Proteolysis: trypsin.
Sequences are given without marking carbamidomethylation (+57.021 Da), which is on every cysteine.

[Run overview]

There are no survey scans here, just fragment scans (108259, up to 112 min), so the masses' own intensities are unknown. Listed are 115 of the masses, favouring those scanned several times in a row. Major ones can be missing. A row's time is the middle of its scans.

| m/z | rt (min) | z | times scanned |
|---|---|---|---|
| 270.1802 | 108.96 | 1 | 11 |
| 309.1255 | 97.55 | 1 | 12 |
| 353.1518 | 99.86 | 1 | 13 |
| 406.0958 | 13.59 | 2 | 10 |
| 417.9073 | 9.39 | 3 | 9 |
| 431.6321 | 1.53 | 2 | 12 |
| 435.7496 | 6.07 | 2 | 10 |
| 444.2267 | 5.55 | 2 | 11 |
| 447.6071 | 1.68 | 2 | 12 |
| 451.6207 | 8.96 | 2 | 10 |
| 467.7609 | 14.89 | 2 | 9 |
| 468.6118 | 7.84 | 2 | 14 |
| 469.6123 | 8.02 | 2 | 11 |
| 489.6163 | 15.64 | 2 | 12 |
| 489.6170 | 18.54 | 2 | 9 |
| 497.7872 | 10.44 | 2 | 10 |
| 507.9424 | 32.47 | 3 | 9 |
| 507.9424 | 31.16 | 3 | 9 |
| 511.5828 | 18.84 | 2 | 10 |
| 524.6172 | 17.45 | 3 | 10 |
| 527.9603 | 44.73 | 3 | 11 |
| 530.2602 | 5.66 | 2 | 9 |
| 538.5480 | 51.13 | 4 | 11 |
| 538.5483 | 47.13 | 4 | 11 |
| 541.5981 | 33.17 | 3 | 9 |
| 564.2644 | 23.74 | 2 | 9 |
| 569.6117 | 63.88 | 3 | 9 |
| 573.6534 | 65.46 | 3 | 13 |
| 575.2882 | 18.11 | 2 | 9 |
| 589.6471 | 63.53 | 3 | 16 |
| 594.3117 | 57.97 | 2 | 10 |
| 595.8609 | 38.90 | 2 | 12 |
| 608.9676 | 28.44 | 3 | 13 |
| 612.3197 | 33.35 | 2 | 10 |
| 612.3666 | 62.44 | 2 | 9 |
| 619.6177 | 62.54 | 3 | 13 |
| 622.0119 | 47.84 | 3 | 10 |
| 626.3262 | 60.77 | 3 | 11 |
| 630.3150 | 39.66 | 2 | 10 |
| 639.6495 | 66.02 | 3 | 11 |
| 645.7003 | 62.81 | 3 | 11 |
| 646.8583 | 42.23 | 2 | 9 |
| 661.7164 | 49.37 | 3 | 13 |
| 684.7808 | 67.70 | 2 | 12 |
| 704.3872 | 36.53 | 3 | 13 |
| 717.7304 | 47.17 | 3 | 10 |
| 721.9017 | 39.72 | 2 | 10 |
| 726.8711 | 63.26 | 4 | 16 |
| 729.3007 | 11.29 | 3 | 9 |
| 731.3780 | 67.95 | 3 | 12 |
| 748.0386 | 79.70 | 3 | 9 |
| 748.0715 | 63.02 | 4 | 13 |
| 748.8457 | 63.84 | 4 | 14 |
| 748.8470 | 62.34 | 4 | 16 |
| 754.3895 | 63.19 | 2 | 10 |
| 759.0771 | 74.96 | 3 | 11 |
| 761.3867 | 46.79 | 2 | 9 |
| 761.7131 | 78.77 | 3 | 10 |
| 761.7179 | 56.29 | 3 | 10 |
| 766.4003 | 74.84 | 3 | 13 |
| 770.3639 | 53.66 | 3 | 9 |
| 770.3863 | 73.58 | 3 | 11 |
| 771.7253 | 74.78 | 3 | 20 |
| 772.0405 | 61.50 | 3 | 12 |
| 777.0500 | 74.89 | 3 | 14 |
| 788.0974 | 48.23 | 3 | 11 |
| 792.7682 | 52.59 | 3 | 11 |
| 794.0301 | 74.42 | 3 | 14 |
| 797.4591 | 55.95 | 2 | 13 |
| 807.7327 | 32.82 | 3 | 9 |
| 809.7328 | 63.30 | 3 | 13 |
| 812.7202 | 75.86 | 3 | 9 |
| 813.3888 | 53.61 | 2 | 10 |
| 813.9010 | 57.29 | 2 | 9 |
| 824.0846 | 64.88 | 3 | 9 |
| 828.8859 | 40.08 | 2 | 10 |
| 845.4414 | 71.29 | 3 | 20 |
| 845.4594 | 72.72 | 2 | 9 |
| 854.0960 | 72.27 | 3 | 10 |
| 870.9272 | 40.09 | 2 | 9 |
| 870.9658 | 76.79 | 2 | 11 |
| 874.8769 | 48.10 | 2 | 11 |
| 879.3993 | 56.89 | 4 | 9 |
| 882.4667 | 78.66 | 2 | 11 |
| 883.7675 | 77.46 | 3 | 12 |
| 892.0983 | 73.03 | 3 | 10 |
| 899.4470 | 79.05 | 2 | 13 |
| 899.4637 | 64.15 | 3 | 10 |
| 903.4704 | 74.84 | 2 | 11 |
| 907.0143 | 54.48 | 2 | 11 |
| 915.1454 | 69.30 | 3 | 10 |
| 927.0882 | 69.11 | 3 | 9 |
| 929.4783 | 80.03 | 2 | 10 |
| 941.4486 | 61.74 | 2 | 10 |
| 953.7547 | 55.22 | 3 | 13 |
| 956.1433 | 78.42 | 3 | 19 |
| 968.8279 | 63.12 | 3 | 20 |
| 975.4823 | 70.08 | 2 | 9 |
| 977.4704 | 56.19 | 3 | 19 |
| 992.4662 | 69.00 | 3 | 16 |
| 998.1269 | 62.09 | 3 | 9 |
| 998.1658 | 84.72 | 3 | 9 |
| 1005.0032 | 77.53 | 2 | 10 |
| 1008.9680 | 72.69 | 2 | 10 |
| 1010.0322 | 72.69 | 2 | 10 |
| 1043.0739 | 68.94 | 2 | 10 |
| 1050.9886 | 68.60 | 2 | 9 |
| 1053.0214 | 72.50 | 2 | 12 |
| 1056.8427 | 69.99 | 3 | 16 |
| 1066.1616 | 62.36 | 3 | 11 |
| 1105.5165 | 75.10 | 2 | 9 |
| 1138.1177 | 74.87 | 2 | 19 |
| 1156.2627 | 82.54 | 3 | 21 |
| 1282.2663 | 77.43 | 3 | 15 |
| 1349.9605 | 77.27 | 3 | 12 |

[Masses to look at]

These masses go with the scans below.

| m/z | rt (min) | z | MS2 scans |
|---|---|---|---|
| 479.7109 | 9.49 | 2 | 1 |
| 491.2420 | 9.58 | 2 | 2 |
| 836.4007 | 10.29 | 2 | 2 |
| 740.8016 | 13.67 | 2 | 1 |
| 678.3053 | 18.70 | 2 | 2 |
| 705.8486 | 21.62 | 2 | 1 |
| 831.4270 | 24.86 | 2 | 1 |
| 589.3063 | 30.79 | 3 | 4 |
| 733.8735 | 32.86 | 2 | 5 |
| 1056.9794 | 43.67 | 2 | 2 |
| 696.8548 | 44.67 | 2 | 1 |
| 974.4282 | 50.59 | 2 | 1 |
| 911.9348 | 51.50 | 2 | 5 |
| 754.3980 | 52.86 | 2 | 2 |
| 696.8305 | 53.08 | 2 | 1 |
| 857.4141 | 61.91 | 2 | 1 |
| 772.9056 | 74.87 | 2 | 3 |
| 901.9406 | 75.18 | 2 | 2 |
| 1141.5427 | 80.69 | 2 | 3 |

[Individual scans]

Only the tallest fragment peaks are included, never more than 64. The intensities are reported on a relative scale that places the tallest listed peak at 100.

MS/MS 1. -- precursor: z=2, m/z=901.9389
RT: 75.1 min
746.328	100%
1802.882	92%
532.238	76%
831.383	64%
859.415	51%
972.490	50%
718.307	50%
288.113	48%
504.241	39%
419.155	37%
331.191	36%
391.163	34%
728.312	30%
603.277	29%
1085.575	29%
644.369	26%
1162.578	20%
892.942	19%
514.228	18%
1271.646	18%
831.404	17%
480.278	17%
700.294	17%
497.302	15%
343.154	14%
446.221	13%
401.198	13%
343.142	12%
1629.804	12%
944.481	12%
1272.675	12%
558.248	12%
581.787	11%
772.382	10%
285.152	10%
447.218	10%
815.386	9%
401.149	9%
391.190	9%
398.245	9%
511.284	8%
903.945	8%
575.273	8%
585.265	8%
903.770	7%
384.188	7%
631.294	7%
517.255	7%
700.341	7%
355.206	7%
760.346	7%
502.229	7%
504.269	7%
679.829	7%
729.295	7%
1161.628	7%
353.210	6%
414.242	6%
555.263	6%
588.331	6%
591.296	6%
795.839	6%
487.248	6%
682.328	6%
Peptide: TADMIADILIDNADPSK [0.99]
What each peak is:
y7+: 746.328
b5+: 532.238
b8+: 831.383
y8+: 859.415
y9+: 972.490
b7+: 718.307
b3+: 288.113
a5+: 504.241
b4+: 419.155
y3+: 331.191
a4+: 391.163
y7-H2O+: 728.312
b6+: 603.277
y10+: 1085.575
p-H2O++: 892.942
b5-H2O+: 514.228
y12+: 1271.646
b7-H2O+: 700.294
y4+: 446.221
b9+: 944.481
b4-H2O+: 401.149
b6-H2O+: 585.265
y6+: 631.294
y5+: 517.255
y7-NH3+: 729.295

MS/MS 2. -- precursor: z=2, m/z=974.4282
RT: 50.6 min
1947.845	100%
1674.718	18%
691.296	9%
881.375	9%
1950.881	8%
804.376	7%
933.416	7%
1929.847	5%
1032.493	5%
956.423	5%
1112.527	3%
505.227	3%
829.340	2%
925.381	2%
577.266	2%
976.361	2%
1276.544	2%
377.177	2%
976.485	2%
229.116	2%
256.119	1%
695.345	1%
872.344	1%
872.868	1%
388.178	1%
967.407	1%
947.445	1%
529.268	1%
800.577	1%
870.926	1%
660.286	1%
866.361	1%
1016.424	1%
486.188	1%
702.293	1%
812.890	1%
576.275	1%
Peptide: VSSPWDDEVELDAQDSR [0.99]
What each peak is:
p+: 1947.845
y14+: 1674.718
y6+: 691.296
y15++: 881.375
y7+: 804.376
y8+: 933.416
y9+: 1032.493
y4+: 505.227
y14-NH3++: 829.340
y11+: 1276.544
y3+: 377.177
y15-NH3++: 872.868
y5+: 576.275

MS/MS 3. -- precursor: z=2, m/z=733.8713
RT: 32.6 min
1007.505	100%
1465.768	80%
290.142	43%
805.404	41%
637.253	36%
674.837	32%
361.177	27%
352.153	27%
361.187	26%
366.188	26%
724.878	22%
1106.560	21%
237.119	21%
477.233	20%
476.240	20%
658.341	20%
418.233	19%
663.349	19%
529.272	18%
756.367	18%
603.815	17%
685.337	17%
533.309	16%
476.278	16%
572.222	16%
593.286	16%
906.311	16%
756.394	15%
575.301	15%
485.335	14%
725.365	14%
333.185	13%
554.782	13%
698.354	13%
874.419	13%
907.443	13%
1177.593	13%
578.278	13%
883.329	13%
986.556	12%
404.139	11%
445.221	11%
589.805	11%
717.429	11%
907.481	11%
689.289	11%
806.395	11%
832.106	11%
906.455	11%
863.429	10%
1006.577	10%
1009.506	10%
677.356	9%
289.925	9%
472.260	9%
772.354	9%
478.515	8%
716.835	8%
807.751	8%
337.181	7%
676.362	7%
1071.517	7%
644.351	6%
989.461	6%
Peptide: AFAAVTTETVETAR [0.99]
What each peak is:
y9+: 1007.505
y7+: 805.404
b4+: 361.187
p-H2O++: 724.878
y10+: 1106.560
y4+: 476.240
y6-H2O+: 658.341
p-NH3++: 725.365
y13++: 698.354
b9-H2O+: 874.419
y11+: 1177.593
y8-NH3++: 445.221
y8+: 906.455
y6+: 676.362
b7-H2O+: 644.351

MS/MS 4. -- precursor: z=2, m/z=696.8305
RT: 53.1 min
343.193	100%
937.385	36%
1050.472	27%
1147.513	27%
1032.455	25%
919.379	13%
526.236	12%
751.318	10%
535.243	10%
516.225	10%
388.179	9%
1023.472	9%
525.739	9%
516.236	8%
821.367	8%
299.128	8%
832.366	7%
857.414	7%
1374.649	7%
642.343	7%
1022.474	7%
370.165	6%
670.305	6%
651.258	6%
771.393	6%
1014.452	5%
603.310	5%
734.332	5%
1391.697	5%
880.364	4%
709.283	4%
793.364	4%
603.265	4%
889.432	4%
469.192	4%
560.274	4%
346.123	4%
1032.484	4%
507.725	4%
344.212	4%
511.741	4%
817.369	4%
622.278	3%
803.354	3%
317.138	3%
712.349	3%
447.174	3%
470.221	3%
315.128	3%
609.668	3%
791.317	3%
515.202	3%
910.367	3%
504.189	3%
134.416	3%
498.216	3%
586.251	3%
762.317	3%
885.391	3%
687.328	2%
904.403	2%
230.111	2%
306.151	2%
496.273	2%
Peptide: TQSAFSEEGLPVGA [0.99]
What each peak is:
y4+: 343.193
b9+: 937.385
b10+: 1050.472
b11+: 1147.513
b10-H2O+: 1032.455
b9-H2O+: 919.379
b7+: 751.318
b5+: 535.243
b4+: 388.179
b3-H2O+: 299.128
y7+: 642.343
a10+: 1022.474
b4-H2O+: 370.165
y8+: 771.393
b8+: 880.364
internal SEE: 346.123
b6+: 622.278
b3+: 317.138
b2+: 230.111

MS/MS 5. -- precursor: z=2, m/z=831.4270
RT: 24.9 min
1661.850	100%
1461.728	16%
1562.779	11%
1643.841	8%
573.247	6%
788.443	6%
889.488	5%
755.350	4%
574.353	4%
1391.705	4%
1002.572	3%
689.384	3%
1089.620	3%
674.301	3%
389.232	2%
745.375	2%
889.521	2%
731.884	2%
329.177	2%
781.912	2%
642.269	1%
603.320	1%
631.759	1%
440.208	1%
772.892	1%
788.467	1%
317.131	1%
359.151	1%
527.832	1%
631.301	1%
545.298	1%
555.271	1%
Peptide: VTAGEDSITVDGKEIK [0.99]
What each peak is:
p+: 1661.850
y14+: 1461.728
y15+: 1562.779
b6+: 573.247
y7+: 788.443
y8+: 889.488
b8-H2O+: 755.350
y5+: 574.353
y9+: 1002.572
y6+: 689.384
y10+: 1089.620
y3+: 389.232
b4+: 329.177
b7-H2O+: 642.269
b5-H2O+: 440.208
y15-H2O++: 772.892
internal TAGE: 359.151
y10++: 545.298

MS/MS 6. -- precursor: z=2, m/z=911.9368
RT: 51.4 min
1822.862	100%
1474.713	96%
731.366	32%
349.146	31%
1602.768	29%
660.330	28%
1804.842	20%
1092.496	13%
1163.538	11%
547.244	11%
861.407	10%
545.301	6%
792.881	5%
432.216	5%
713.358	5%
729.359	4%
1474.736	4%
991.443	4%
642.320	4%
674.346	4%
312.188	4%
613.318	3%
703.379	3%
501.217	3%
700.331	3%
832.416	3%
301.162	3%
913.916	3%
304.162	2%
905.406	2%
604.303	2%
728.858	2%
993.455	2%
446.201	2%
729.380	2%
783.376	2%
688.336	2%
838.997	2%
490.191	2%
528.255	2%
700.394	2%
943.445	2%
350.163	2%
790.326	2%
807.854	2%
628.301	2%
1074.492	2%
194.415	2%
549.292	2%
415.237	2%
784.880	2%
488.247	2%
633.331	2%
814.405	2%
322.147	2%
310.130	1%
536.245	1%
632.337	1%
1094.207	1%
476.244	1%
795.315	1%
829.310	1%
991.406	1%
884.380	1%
Peptide: GYQPTLATEMGELQER [0.99]
What each peak is:
p+: 1822.862
y13+: 1474.713
b7+: 731.366
b3+: 349.146
y14+: 1602.768
b6+: 660.330
b10+: 1092.496
y10+: 1163.538
b5+: 547.244
y4+: 545.301
y14-H2O++: 792.881
y3+: 432.216
b7-H2O+: 713.358
y8+: 991.443
b6-H2O+: 642.320
y5+: 674.346
internal PTL: 312.188
internal PTLATE: 613.318
b8+: 832.416
y2+: 304.162
y13-H2O++: 728.858
b4+: 446.201
b9-H2O+: 943.445
b10-H2O+: 1074.492
b8-H2O+: 814.405
a6+: 632.337

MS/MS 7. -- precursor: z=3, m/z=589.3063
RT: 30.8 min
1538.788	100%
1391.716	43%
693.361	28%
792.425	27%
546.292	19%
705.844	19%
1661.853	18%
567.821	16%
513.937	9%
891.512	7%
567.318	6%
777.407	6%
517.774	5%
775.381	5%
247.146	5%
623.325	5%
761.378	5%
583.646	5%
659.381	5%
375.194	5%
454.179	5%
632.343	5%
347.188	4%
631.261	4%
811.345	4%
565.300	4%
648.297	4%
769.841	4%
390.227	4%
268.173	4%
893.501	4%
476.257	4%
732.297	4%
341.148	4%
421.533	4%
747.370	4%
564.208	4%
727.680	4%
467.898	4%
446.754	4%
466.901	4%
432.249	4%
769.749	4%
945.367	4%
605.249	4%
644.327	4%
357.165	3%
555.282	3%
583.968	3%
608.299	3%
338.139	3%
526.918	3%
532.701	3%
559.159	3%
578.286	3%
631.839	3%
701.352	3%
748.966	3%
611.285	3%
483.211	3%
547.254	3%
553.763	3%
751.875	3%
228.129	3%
Peptide: NLFEENKVVFNERK [0.99]
What each peak is:
y12+: 1538.788
y11+: 1391.716
y5+: 693.361
y6+: 792.425
y4+: 546.292
y7+: 891.512
y9++: 567.318
y10-NH3++: 623.325
y12-NH3++: 761.378
b3+: 375.194
y10++ isotope: 632.343
y5++: 347.188
y3+: 432.249
y10++: 631.839
internal FNER: 547.254
b2+: 228.129

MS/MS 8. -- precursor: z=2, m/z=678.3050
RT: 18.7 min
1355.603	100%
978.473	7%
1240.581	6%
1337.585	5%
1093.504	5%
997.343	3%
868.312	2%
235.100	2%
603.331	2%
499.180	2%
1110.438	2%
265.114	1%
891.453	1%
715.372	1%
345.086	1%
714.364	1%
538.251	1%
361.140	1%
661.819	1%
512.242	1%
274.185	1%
Peptide: DFDSCKDEIVK [0.99]
What each peak is:
p+: 1355.603
y8+: 978.473
y10+: 1240.581
y9+: 1093.504
b8+: 997.343
b7+: 868.312
y5+: 603.331
b8++: 499.180
b9+: 1110.438
y7+: 891.453
y9-H2O++: 538.251

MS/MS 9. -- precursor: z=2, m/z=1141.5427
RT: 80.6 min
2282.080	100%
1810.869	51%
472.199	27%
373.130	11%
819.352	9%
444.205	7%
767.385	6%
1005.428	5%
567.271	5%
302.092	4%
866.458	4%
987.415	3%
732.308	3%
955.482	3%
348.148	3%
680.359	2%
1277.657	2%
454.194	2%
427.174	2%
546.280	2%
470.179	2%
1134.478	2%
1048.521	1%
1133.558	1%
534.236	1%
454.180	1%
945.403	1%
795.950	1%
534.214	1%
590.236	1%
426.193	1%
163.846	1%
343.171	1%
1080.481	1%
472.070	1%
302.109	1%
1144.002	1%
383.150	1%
Peptide: GEDAVPYSWPWQVSLQYEK [0.99]
What each peak is:
y14+: 1810.869
b5+: 472.199
b4+: 373.130
b8+: 819.352
a5+: 444.205
y6+: 767.385
b9+: 1005.428
y4+: 567.271
b3+: 302.092
y7+: 866.458
b9-H2O+: 987.415
b7+: 732.308
y15++: 955.482
y5+: 680.359
y10+: 1277.657
b5-H2O+: 454.194
y17++: 1048.521
internal PYSW: 534.236

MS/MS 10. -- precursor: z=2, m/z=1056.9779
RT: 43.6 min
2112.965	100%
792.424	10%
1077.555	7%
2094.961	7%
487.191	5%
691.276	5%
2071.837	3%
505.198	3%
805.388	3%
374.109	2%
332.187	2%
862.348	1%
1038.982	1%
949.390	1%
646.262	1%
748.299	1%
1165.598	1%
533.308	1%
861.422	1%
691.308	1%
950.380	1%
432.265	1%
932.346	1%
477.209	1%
Peptide: GCSSIWGNSSPSTPYTVNAK [0.90]
What each peak is:
y7+: 792.424
y10+: 1077.555
b5-H2O+: 487.191
b6+: 691.276
b5+: 505.198
b4-H2O+: 374.109
y3+: 332.187
b8+: 862.348
b9+: 949.390
b7+: 748.299
y16++: 861.422
b9-NH3+: 932.346
a5+: 477.209

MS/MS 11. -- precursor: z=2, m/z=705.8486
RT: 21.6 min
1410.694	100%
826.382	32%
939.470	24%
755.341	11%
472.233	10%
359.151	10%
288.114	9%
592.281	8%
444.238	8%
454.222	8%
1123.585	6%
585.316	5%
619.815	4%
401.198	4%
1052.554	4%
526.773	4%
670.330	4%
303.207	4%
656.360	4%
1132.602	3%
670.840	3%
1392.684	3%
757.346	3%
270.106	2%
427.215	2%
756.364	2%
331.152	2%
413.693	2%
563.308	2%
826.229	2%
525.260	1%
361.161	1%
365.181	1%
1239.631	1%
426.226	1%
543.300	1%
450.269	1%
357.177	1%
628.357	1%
Peptide: ATDALLAYCEKR [0.99]
What each peak is:
p+: 1410.694
y6+: 826.382
y7+: 939.470
y5+: 755.341
b5+: 472.233
b4+: 359.151
b3+: 288.114
y4+: 592.281
a5+: 444.238
b5-H2O+: 454.222
y9+: 1123.585
b6+: 585.316
y10++: 619.815
internal TDAL: 401.198
y8+: 1052.554
y8++: 526.773
y11++: 670.330
y2+: 303.207
b7+: 656.360
b3-H2O+: 270.106
y6++: 413.693
a7+: 628.357

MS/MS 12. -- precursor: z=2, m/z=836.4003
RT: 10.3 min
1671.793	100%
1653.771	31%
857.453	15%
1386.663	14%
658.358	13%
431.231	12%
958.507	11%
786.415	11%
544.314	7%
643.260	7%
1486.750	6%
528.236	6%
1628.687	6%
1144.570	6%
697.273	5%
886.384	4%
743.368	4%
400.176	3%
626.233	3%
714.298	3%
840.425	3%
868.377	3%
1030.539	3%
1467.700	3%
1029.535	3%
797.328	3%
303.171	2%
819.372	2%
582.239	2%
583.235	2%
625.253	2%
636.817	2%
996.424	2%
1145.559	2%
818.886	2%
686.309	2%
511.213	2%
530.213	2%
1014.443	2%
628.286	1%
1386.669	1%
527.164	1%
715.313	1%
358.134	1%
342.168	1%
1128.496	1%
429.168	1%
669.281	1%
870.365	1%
Peptide: GEVNQDATAQNIQQR [0.99]
What each peak is:
p+: 1671.793
y7+: 857.453
y5+: 658.358
y3+: 431.231
y8+: 958.507
y6+: 786.415
y4+: 544.314
b6+: 643.260
b5+: 528.236
y10+: 1144.570
b7-NH3+: 697.273
b9+: 886.384
y13++: 743.368
b4+: 400.176
b6-NH3+: 626.233
b7+: 714.298
y7-NH3+: 840.425
b9-H2O+: 868.377
y9+ isotope: 1030.539
y13-H2O+: 1467.700
y9+: 1029.535
b8-H2O+: 797.328
y2+: 303.171
b6-H2O+: 625.253
y11++: 636.817
b10-H2O+: 996.424
a7+: 686.309
b5-NH3+: 511.213
b10+: 1014.443
y12+: 1386.669
internal NQD: 358.134
b11+: 1128.496
internal NQDA: 429.168

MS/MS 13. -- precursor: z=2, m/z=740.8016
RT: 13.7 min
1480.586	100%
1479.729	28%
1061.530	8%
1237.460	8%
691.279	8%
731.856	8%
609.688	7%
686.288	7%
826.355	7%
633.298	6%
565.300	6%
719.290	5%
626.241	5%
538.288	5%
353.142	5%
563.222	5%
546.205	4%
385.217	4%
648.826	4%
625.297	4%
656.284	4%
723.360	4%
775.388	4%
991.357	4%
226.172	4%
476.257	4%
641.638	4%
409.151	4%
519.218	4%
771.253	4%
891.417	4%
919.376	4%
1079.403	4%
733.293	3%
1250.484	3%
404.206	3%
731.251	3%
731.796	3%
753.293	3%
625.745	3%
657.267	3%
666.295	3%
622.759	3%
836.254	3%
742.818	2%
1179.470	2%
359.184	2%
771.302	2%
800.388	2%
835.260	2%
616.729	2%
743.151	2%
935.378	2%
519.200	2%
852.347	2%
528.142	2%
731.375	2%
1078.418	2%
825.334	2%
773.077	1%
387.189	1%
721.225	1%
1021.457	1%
Peptide: VMATCFDHCDPK [0.90]
What each peak is:
b10+: 1237.460
y11++: 691.279
b5+: 563.222
y5+: 656.284
y4+: 519.218
y10+: 1250.484
p-H2O++: 731.796
y6-H2O+: 753.293
y10++: 625.745
y9+: 1179.470
y6+: 771.302
y8+: 1078.418
b7+: 825.334

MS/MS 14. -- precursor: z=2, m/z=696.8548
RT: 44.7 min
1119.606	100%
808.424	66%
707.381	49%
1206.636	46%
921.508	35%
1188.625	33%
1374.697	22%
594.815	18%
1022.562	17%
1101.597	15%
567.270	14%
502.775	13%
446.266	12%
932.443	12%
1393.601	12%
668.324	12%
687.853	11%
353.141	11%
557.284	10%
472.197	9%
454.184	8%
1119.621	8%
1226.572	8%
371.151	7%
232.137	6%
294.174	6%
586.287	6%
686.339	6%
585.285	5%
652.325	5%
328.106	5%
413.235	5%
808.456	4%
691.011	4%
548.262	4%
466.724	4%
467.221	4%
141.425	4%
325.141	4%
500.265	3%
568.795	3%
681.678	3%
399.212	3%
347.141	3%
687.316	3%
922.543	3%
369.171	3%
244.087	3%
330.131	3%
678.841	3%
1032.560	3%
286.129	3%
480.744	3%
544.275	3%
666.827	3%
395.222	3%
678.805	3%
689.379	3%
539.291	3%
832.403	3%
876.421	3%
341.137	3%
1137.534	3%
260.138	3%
Peptide: ADSPTLTFNTIGR [0.99]
What each peak is:
y7+: 808.424
y6+: 707.381
y11+: 1206.636
y8+: 921.508
y11-H2O+: 1188.625
y11-H2O++: 594.815
y9+: 1022.562
y10-H2O+: 1101.597
b6-H2O+: 567.270
y9-H2O++: 502.775
y4+: 446.266
b7-H2O+: 668.324
p-H2O++: 687.853
b4-H2O+: 353.141
a6+: 557.284
b5+: 472.197
b5-H2O+: 454.184
y10+: 1119.621
b4+: 371.151
y2+: 232.137
b7+: 686.339
b6+: 585.285
y12-H2O++: 652.325
internal PTLT: 413.235
y6-H2O+: 689.379

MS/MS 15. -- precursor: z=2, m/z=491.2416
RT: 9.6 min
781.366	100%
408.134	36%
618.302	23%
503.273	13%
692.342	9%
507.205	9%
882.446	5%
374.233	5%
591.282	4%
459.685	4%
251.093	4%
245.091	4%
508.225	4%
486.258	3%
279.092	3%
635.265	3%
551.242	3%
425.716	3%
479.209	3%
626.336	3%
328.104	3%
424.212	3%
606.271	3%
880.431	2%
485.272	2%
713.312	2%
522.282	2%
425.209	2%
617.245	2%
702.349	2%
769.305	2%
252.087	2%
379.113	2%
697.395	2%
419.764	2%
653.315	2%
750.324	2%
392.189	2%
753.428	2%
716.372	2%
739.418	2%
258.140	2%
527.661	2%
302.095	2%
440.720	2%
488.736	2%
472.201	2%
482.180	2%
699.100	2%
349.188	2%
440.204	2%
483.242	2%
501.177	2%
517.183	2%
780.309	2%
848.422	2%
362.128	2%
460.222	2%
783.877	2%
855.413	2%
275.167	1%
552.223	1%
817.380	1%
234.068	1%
Peptide: TVYDEVQK [0.99]
What each peak is:
y6+: 781.366
internal YDE: 408.134
y5+: 618.302
y4+: 503.273
internal VYDE: 507.205
y3+: 374.233
y4-NH3+: 486.258
internal YD: 279.092
b4+: 479.209
y7+: 880.431
y4-H2O+: 485.272
y2-NH3+: 258.140
y7++: 440.720
internal DEVQ: 472.201
y2+: 275.167

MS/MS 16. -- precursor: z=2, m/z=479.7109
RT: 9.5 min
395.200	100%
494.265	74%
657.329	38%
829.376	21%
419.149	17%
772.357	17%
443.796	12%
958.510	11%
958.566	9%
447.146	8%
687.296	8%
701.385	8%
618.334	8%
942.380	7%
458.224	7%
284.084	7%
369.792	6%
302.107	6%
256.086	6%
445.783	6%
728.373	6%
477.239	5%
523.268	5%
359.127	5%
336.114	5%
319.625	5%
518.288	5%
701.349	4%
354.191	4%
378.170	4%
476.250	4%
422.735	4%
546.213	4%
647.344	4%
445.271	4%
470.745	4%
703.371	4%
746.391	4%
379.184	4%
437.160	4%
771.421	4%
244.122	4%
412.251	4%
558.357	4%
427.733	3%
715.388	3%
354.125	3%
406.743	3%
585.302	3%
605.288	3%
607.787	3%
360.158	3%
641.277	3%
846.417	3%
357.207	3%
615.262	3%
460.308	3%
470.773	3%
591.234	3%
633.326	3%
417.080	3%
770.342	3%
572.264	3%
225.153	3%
Peptide: EGDYVYGR [0.99]
What each peak is:
y3+: 395.200
y4+: 494.265
y5+: 657.329
y7+: 829.376
y6+: 772.357
b4-H2O+: 447.146
b3-H2O+: 284.084
y4-NH3+: 477.239
internal GDY: 336.114
y3-NH3+: 378.170
b5-H2O+: 546.213

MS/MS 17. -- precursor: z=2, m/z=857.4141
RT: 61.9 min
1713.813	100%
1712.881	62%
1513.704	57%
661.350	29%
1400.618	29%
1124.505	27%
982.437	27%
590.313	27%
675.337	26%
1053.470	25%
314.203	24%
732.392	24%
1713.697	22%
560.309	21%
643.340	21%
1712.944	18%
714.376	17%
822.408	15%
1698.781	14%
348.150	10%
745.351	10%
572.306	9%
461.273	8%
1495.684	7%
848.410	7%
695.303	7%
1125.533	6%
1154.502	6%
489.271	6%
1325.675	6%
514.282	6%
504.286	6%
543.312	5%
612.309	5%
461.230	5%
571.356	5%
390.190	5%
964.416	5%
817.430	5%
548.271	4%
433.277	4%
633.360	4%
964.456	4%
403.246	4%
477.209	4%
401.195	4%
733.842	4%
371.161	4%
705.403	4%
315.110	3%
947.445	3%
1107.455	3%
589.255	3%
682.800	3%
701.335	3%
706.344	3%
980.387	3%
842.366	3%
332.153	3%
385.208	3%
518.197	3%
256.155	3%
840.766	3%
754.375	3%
Peptide: TVLFEAACFDGTNIR [0.99]
What each peak is:
p+: 1713.813
y13+: 1513.704
b6+: 661.350
y12+: 1400.618
y10+: 1124.505
y8+: 982.437
b5+: 590.313
y6+: 675.337
y9+: 1053.470
b3+: 314.203
b7+: 732.392
y5+: 560.309
b6-H2O+: 643.340
b7-H2O+: 714.376
y7+: 822.408
internal FEA: 348.150
b5-H2O+: 572.306
b4+: 461.273
y13-H2O+: 1495.684
p-H2O++: 848.410
b10+: 1154.502
internal VLFE: 489.271
y8-H2O+: 964.416
a4+: 433.277
a6+: 633.360

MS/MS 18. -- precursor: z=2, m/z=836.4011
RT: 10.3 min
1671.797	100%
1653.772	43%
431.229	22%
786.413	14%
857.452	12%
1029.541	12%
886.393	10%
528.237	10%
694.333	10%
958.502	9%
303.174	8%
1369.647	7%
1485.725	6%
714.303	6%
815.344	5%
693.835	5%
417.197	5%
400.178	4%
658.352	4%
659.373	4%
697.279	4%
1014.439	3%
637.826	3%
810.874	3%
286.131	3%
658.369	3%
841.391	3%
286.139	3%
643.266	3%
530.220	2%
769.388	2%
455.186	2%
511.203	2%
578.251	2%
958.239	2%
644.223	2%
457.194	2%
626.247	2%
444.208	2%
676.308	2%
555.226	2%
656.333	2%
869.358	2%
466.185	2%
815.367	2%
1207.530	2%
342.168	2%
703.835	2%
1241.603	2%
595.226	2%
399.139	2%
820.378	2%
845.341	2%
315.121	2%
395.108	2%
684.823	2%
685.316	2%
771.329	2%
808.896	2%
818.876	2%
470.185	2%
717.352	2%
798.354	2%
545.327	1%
The same precursor as scan 12 and at about the same time. The peaks in common include that scan's b10+, y2+, y3+, y5+, y6+, y7+, y8+ and y9+.
Peptide: GEVNQDATAQNIQQR [0.99]
What each peak is:
p+: 1671.797
y3+: 431.229
y6+: 786.413
y7+: 857.452
y9+: 1029.541
b9+: 886.393
b5+: 528.237
y8+: 958.502
y2+: 303.174
b13+: 1369.647
y13+: 1485.725
b7+: 714.303
b8+: 815.344
y12++: 693.835
b4+: 400.178
b7-NH3+: 697.279
b10+: 1014.439
y5+: 658.369
b3+: 286.139
b6+: 643.266
y6-NH3+: 769.388
b5-NH3+: 511.203
b6-NH3+: 626.247
b9-NH3+: 869.358
y12-H2O++: 684.823
y12-NH3++: 685.316

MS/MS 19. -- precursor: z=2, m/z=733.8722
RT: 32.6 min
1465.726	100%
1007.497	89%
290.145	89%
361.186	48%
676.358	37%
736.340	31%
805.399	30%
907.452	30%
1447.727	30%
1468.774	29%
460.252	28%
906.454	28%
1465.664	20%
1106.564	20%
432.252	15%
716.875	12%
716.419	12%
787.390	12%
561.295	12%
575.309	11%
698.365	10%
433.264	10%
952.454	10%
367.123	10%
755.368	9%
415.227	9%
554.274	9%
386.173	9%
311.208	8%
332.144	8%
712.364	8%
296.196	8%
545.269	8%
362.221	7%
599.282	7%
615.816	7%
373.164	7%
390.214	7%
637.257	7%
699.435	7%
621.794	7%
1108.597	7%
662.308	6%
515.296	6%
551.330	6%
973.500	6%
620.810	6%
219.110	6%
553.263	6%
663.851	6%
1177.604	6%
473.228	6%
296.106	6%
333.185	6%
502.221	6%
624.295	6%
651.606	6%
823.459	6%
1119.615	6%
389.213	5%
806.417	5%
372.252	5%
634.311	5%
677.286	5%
Same precursor as scan 3 and at about the same time. Recurring here: scan 3's b4+, y6+, y7+, y8+, y9+, y10+, y11+ and y13++.
Peptide: AFAAVTTETVETAR [0.99]
What each peak is:
y9+: 1007.497
b3+: 290.145
b4+: 361.186
y6+: 676.358
y7+: 805.399
y8+ isotope: 907.452
b5+: 460.252
y8+: 906.454
y10+: 1106.564
y7-H2O+: 787.390
b6+: 561.295
y5+: 575.309
y13++: 698.365
internal TTE: 332.144
y10-NH3++: 545.269
y12-H2O++: 615.816
b10-H2O+: 973.500
b2+: 219.110
y11+: 1177.604
internal FAAV: 389.213

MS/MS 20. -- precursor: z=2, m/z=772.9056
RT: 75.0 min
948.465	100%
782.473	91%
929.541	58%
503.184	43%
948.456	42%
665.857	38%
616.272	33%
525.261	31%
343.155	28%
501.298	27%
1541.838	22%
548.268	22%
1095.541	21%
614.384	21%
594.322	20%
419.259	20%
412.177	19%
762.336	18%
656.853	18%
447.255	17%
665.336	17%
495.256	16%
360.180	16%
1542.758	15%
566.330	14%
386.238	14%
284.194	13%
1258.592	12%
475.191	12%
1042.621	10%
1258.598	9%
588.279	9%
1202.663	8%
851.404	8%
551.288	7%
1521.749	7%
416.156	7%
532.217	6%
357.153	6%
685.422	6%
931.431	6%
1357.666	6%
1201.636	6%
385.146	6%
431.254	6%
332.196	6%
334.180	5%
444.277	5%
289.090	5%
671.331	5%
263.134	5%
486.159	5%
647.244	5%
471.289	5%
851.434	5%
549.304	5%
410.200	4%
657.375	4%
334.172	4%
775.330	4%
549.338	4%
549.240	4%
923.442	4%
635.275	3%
Peptide: DVQCIFPALGPLSK [0.99]
What each peak is:
y8+: 782.473
y9+: 929.541
b4+: 503.184
y12++: 665.857
b5+: 616.272
b3+: 343.155
y5+: 501.298
y6+: 614.384
y12-H2O++: 656.853
a4+: 475.191
y10+: 1042.621
a5+: 588.279
y11+: 1202.663
y7+: 685.422
b8+: 931.431
y4+: 444.277
b4-NH3+: 486.159
internal PALGPL: 549.338

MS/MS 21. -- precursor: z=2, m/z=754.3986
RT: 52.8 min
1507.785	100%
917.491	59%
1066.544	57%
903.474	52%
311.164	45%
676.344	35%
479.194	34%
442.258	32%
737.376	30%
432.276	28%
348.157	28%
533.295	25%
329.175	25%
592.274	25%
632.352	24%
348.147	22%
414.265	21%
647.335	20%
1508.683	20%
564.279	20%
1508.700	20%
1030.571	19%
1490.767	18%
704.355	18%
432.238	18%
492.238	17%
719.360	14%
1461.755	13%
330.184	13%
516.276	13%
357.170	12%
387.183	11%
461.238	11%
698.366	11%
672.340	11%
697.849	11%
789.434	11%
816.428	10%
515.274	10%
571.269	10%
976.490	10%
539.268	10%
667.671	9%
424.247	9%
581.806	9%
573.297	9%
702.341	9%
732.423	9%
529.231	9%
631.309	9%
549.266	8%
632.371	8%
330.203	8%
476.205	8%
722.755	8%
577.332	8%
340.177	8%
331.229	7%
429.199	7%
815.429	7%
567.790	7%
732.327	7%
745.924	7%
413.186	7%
Peptide: ITNLYNLDETIAK [0.99]
What each peak is:
p+: 1507.785
y9+: 1066.544
y8+: 903.474
b3-H2O+: 311.164
y6+: 676.344
b4+: 442.258
y4+: 432.276
b3+: 329.175
y4-H2O+: 414.265
y11++: 647.335
internal TNLY: 492.238
b6+: 719.360
y12++: 697.849
y7+: 789.434
b4-H2O+: 424.247
y10-NH3++: 581.806
b6-NH3+: 702.341
y3+: 331.229
b7-NH3+: 815.429

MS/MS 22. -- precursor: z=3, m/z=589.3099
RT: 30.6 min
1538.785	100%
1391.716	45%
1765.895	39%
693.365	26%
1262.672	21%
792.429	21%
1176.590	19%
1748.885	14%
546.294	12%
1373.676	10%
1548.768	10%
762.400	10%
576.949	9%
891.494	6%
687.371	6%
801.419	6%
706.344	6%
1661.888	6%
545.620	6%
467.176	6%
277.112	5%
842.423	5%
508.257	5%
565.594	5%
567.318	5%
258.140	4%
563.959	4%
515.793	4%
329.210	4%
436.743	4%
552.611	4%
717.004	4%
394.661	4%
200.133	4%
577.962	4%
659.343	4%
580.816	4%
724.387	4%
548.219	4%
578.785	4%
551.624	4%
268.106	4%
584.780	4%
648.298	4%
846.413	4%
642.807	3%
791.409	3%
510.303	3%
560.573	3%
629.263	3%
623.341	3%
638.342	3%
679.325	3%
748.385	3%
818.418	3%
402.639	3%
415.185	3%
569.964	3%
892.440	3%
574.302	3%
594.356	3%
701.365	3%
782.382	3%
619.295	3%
Same precursor as scan 7 and at about the same time. Shared peaks include scan 7's y4+, y5+, y6+, y7+, y9++, y11+ and y12+.
Peptide: NLFEENKVVFNERK [0.99]
What each peak is:
y12+: 1538.785
y11+: 1391.716
p+: 1765.895
y5+: 693.365
y10+: 1262.672
y6+: 792.429
y4+: 546.294
y7+: 891.494
y9++: 567.318
y8++: 510.303

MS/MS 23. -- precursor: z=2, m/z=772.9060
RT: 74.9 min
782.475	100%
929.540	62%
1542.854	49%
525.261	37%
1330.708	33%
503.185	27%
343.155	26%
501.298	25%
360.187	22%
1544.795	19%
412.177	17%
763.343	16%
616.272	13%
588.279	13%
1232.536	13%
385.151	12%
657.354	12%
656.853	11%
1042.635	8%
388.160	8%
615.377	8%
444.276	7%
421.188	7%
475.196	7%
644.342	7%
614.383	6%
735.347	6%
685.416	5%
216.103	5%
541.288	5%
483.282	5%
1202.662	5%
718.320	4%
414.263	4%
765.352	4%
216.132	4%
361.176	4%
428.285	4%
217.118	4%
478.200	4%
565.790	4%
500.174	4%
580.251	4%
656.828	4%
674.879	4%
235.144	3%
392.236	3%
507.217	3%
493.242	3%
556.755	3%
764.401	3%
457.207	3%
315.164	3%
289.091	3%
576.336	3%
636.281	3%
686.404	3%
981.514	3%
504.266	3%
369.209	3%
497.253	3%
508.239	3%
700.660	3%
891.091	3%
Same precursor as scan 20 and at about the same time. Shared peaks include that scan's y4+, y5+, y6+, y7+, y8+, y9+, y10+ and y11+.
Peptide: DVQCIFPALGPLSK [0.99]
What each peak is:
y8+: 782.475
y9+: 929.540
y12+: 1330.708
b4+: 503.185
b3+: 343.155
y5+: 501.298
p+: 1544.795
b6+: 763.343
b5+: 616.272
a5+: 588.279
y12-NH3++: 657.354
y12-H2O++: 656.853
y10+: 1042.635
internal VQC: 388.160
y4+: 444.276
internal CIF: 421.188
a4+: 475.196
y6+: 614.383
a6+: 735.347
y7+: 685.416
y5-H2O+: 483.282
y11+: 1202.662
y2-H2O+: 216.132
y2-NH3+: 217.118
p-NH3++: 764.401
a3+: 315.164

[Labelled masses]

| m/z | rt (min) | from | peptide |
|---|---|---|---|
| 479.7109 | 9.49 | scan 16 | EGDYVYGR |
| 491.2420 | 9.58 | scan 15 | TVYDEVQK |
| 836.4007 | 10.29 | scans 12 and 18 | GEVNQDATAQNIQQR |
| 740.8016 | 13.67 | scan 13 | VMATCFDHCDPK |
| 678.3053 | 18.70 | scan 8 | DFDSCKDEIVK |
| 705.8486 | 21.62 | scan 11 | ATDALLAYCEKR |
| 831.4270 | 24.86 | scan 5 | VTAGEDSITVDGKEIK |
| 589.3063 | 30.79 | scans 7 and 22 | NLFEENKVVFNERK |
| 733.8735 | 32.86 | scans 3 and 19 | AFAAVTTETVETAR |
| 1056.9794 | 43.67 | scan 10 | GCSSIWGNSSPSTPYTVNAK |
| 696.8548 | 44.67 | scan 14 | ADSPTLTFNTIGR |
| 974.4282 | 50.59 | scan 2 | VSSPWDDEVELDAQDSR |
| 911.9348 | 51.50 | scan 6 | GYQPTLATEMGELQER |
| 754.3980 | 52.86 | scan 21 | ITNLYNLDETIAK |
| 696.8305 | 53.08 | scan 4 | TQSAFSEEGLPVGA |
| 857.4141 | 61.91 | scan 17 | TVLFEAACFDGTNIR |
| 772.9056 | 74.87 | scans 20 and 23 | DVQCIFPALGPLSK |
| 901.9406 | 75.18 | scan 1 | TADMIADILIDNADPSK |
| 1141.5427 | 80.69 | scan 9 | GEDAVPYSWPWQVSLQYEK |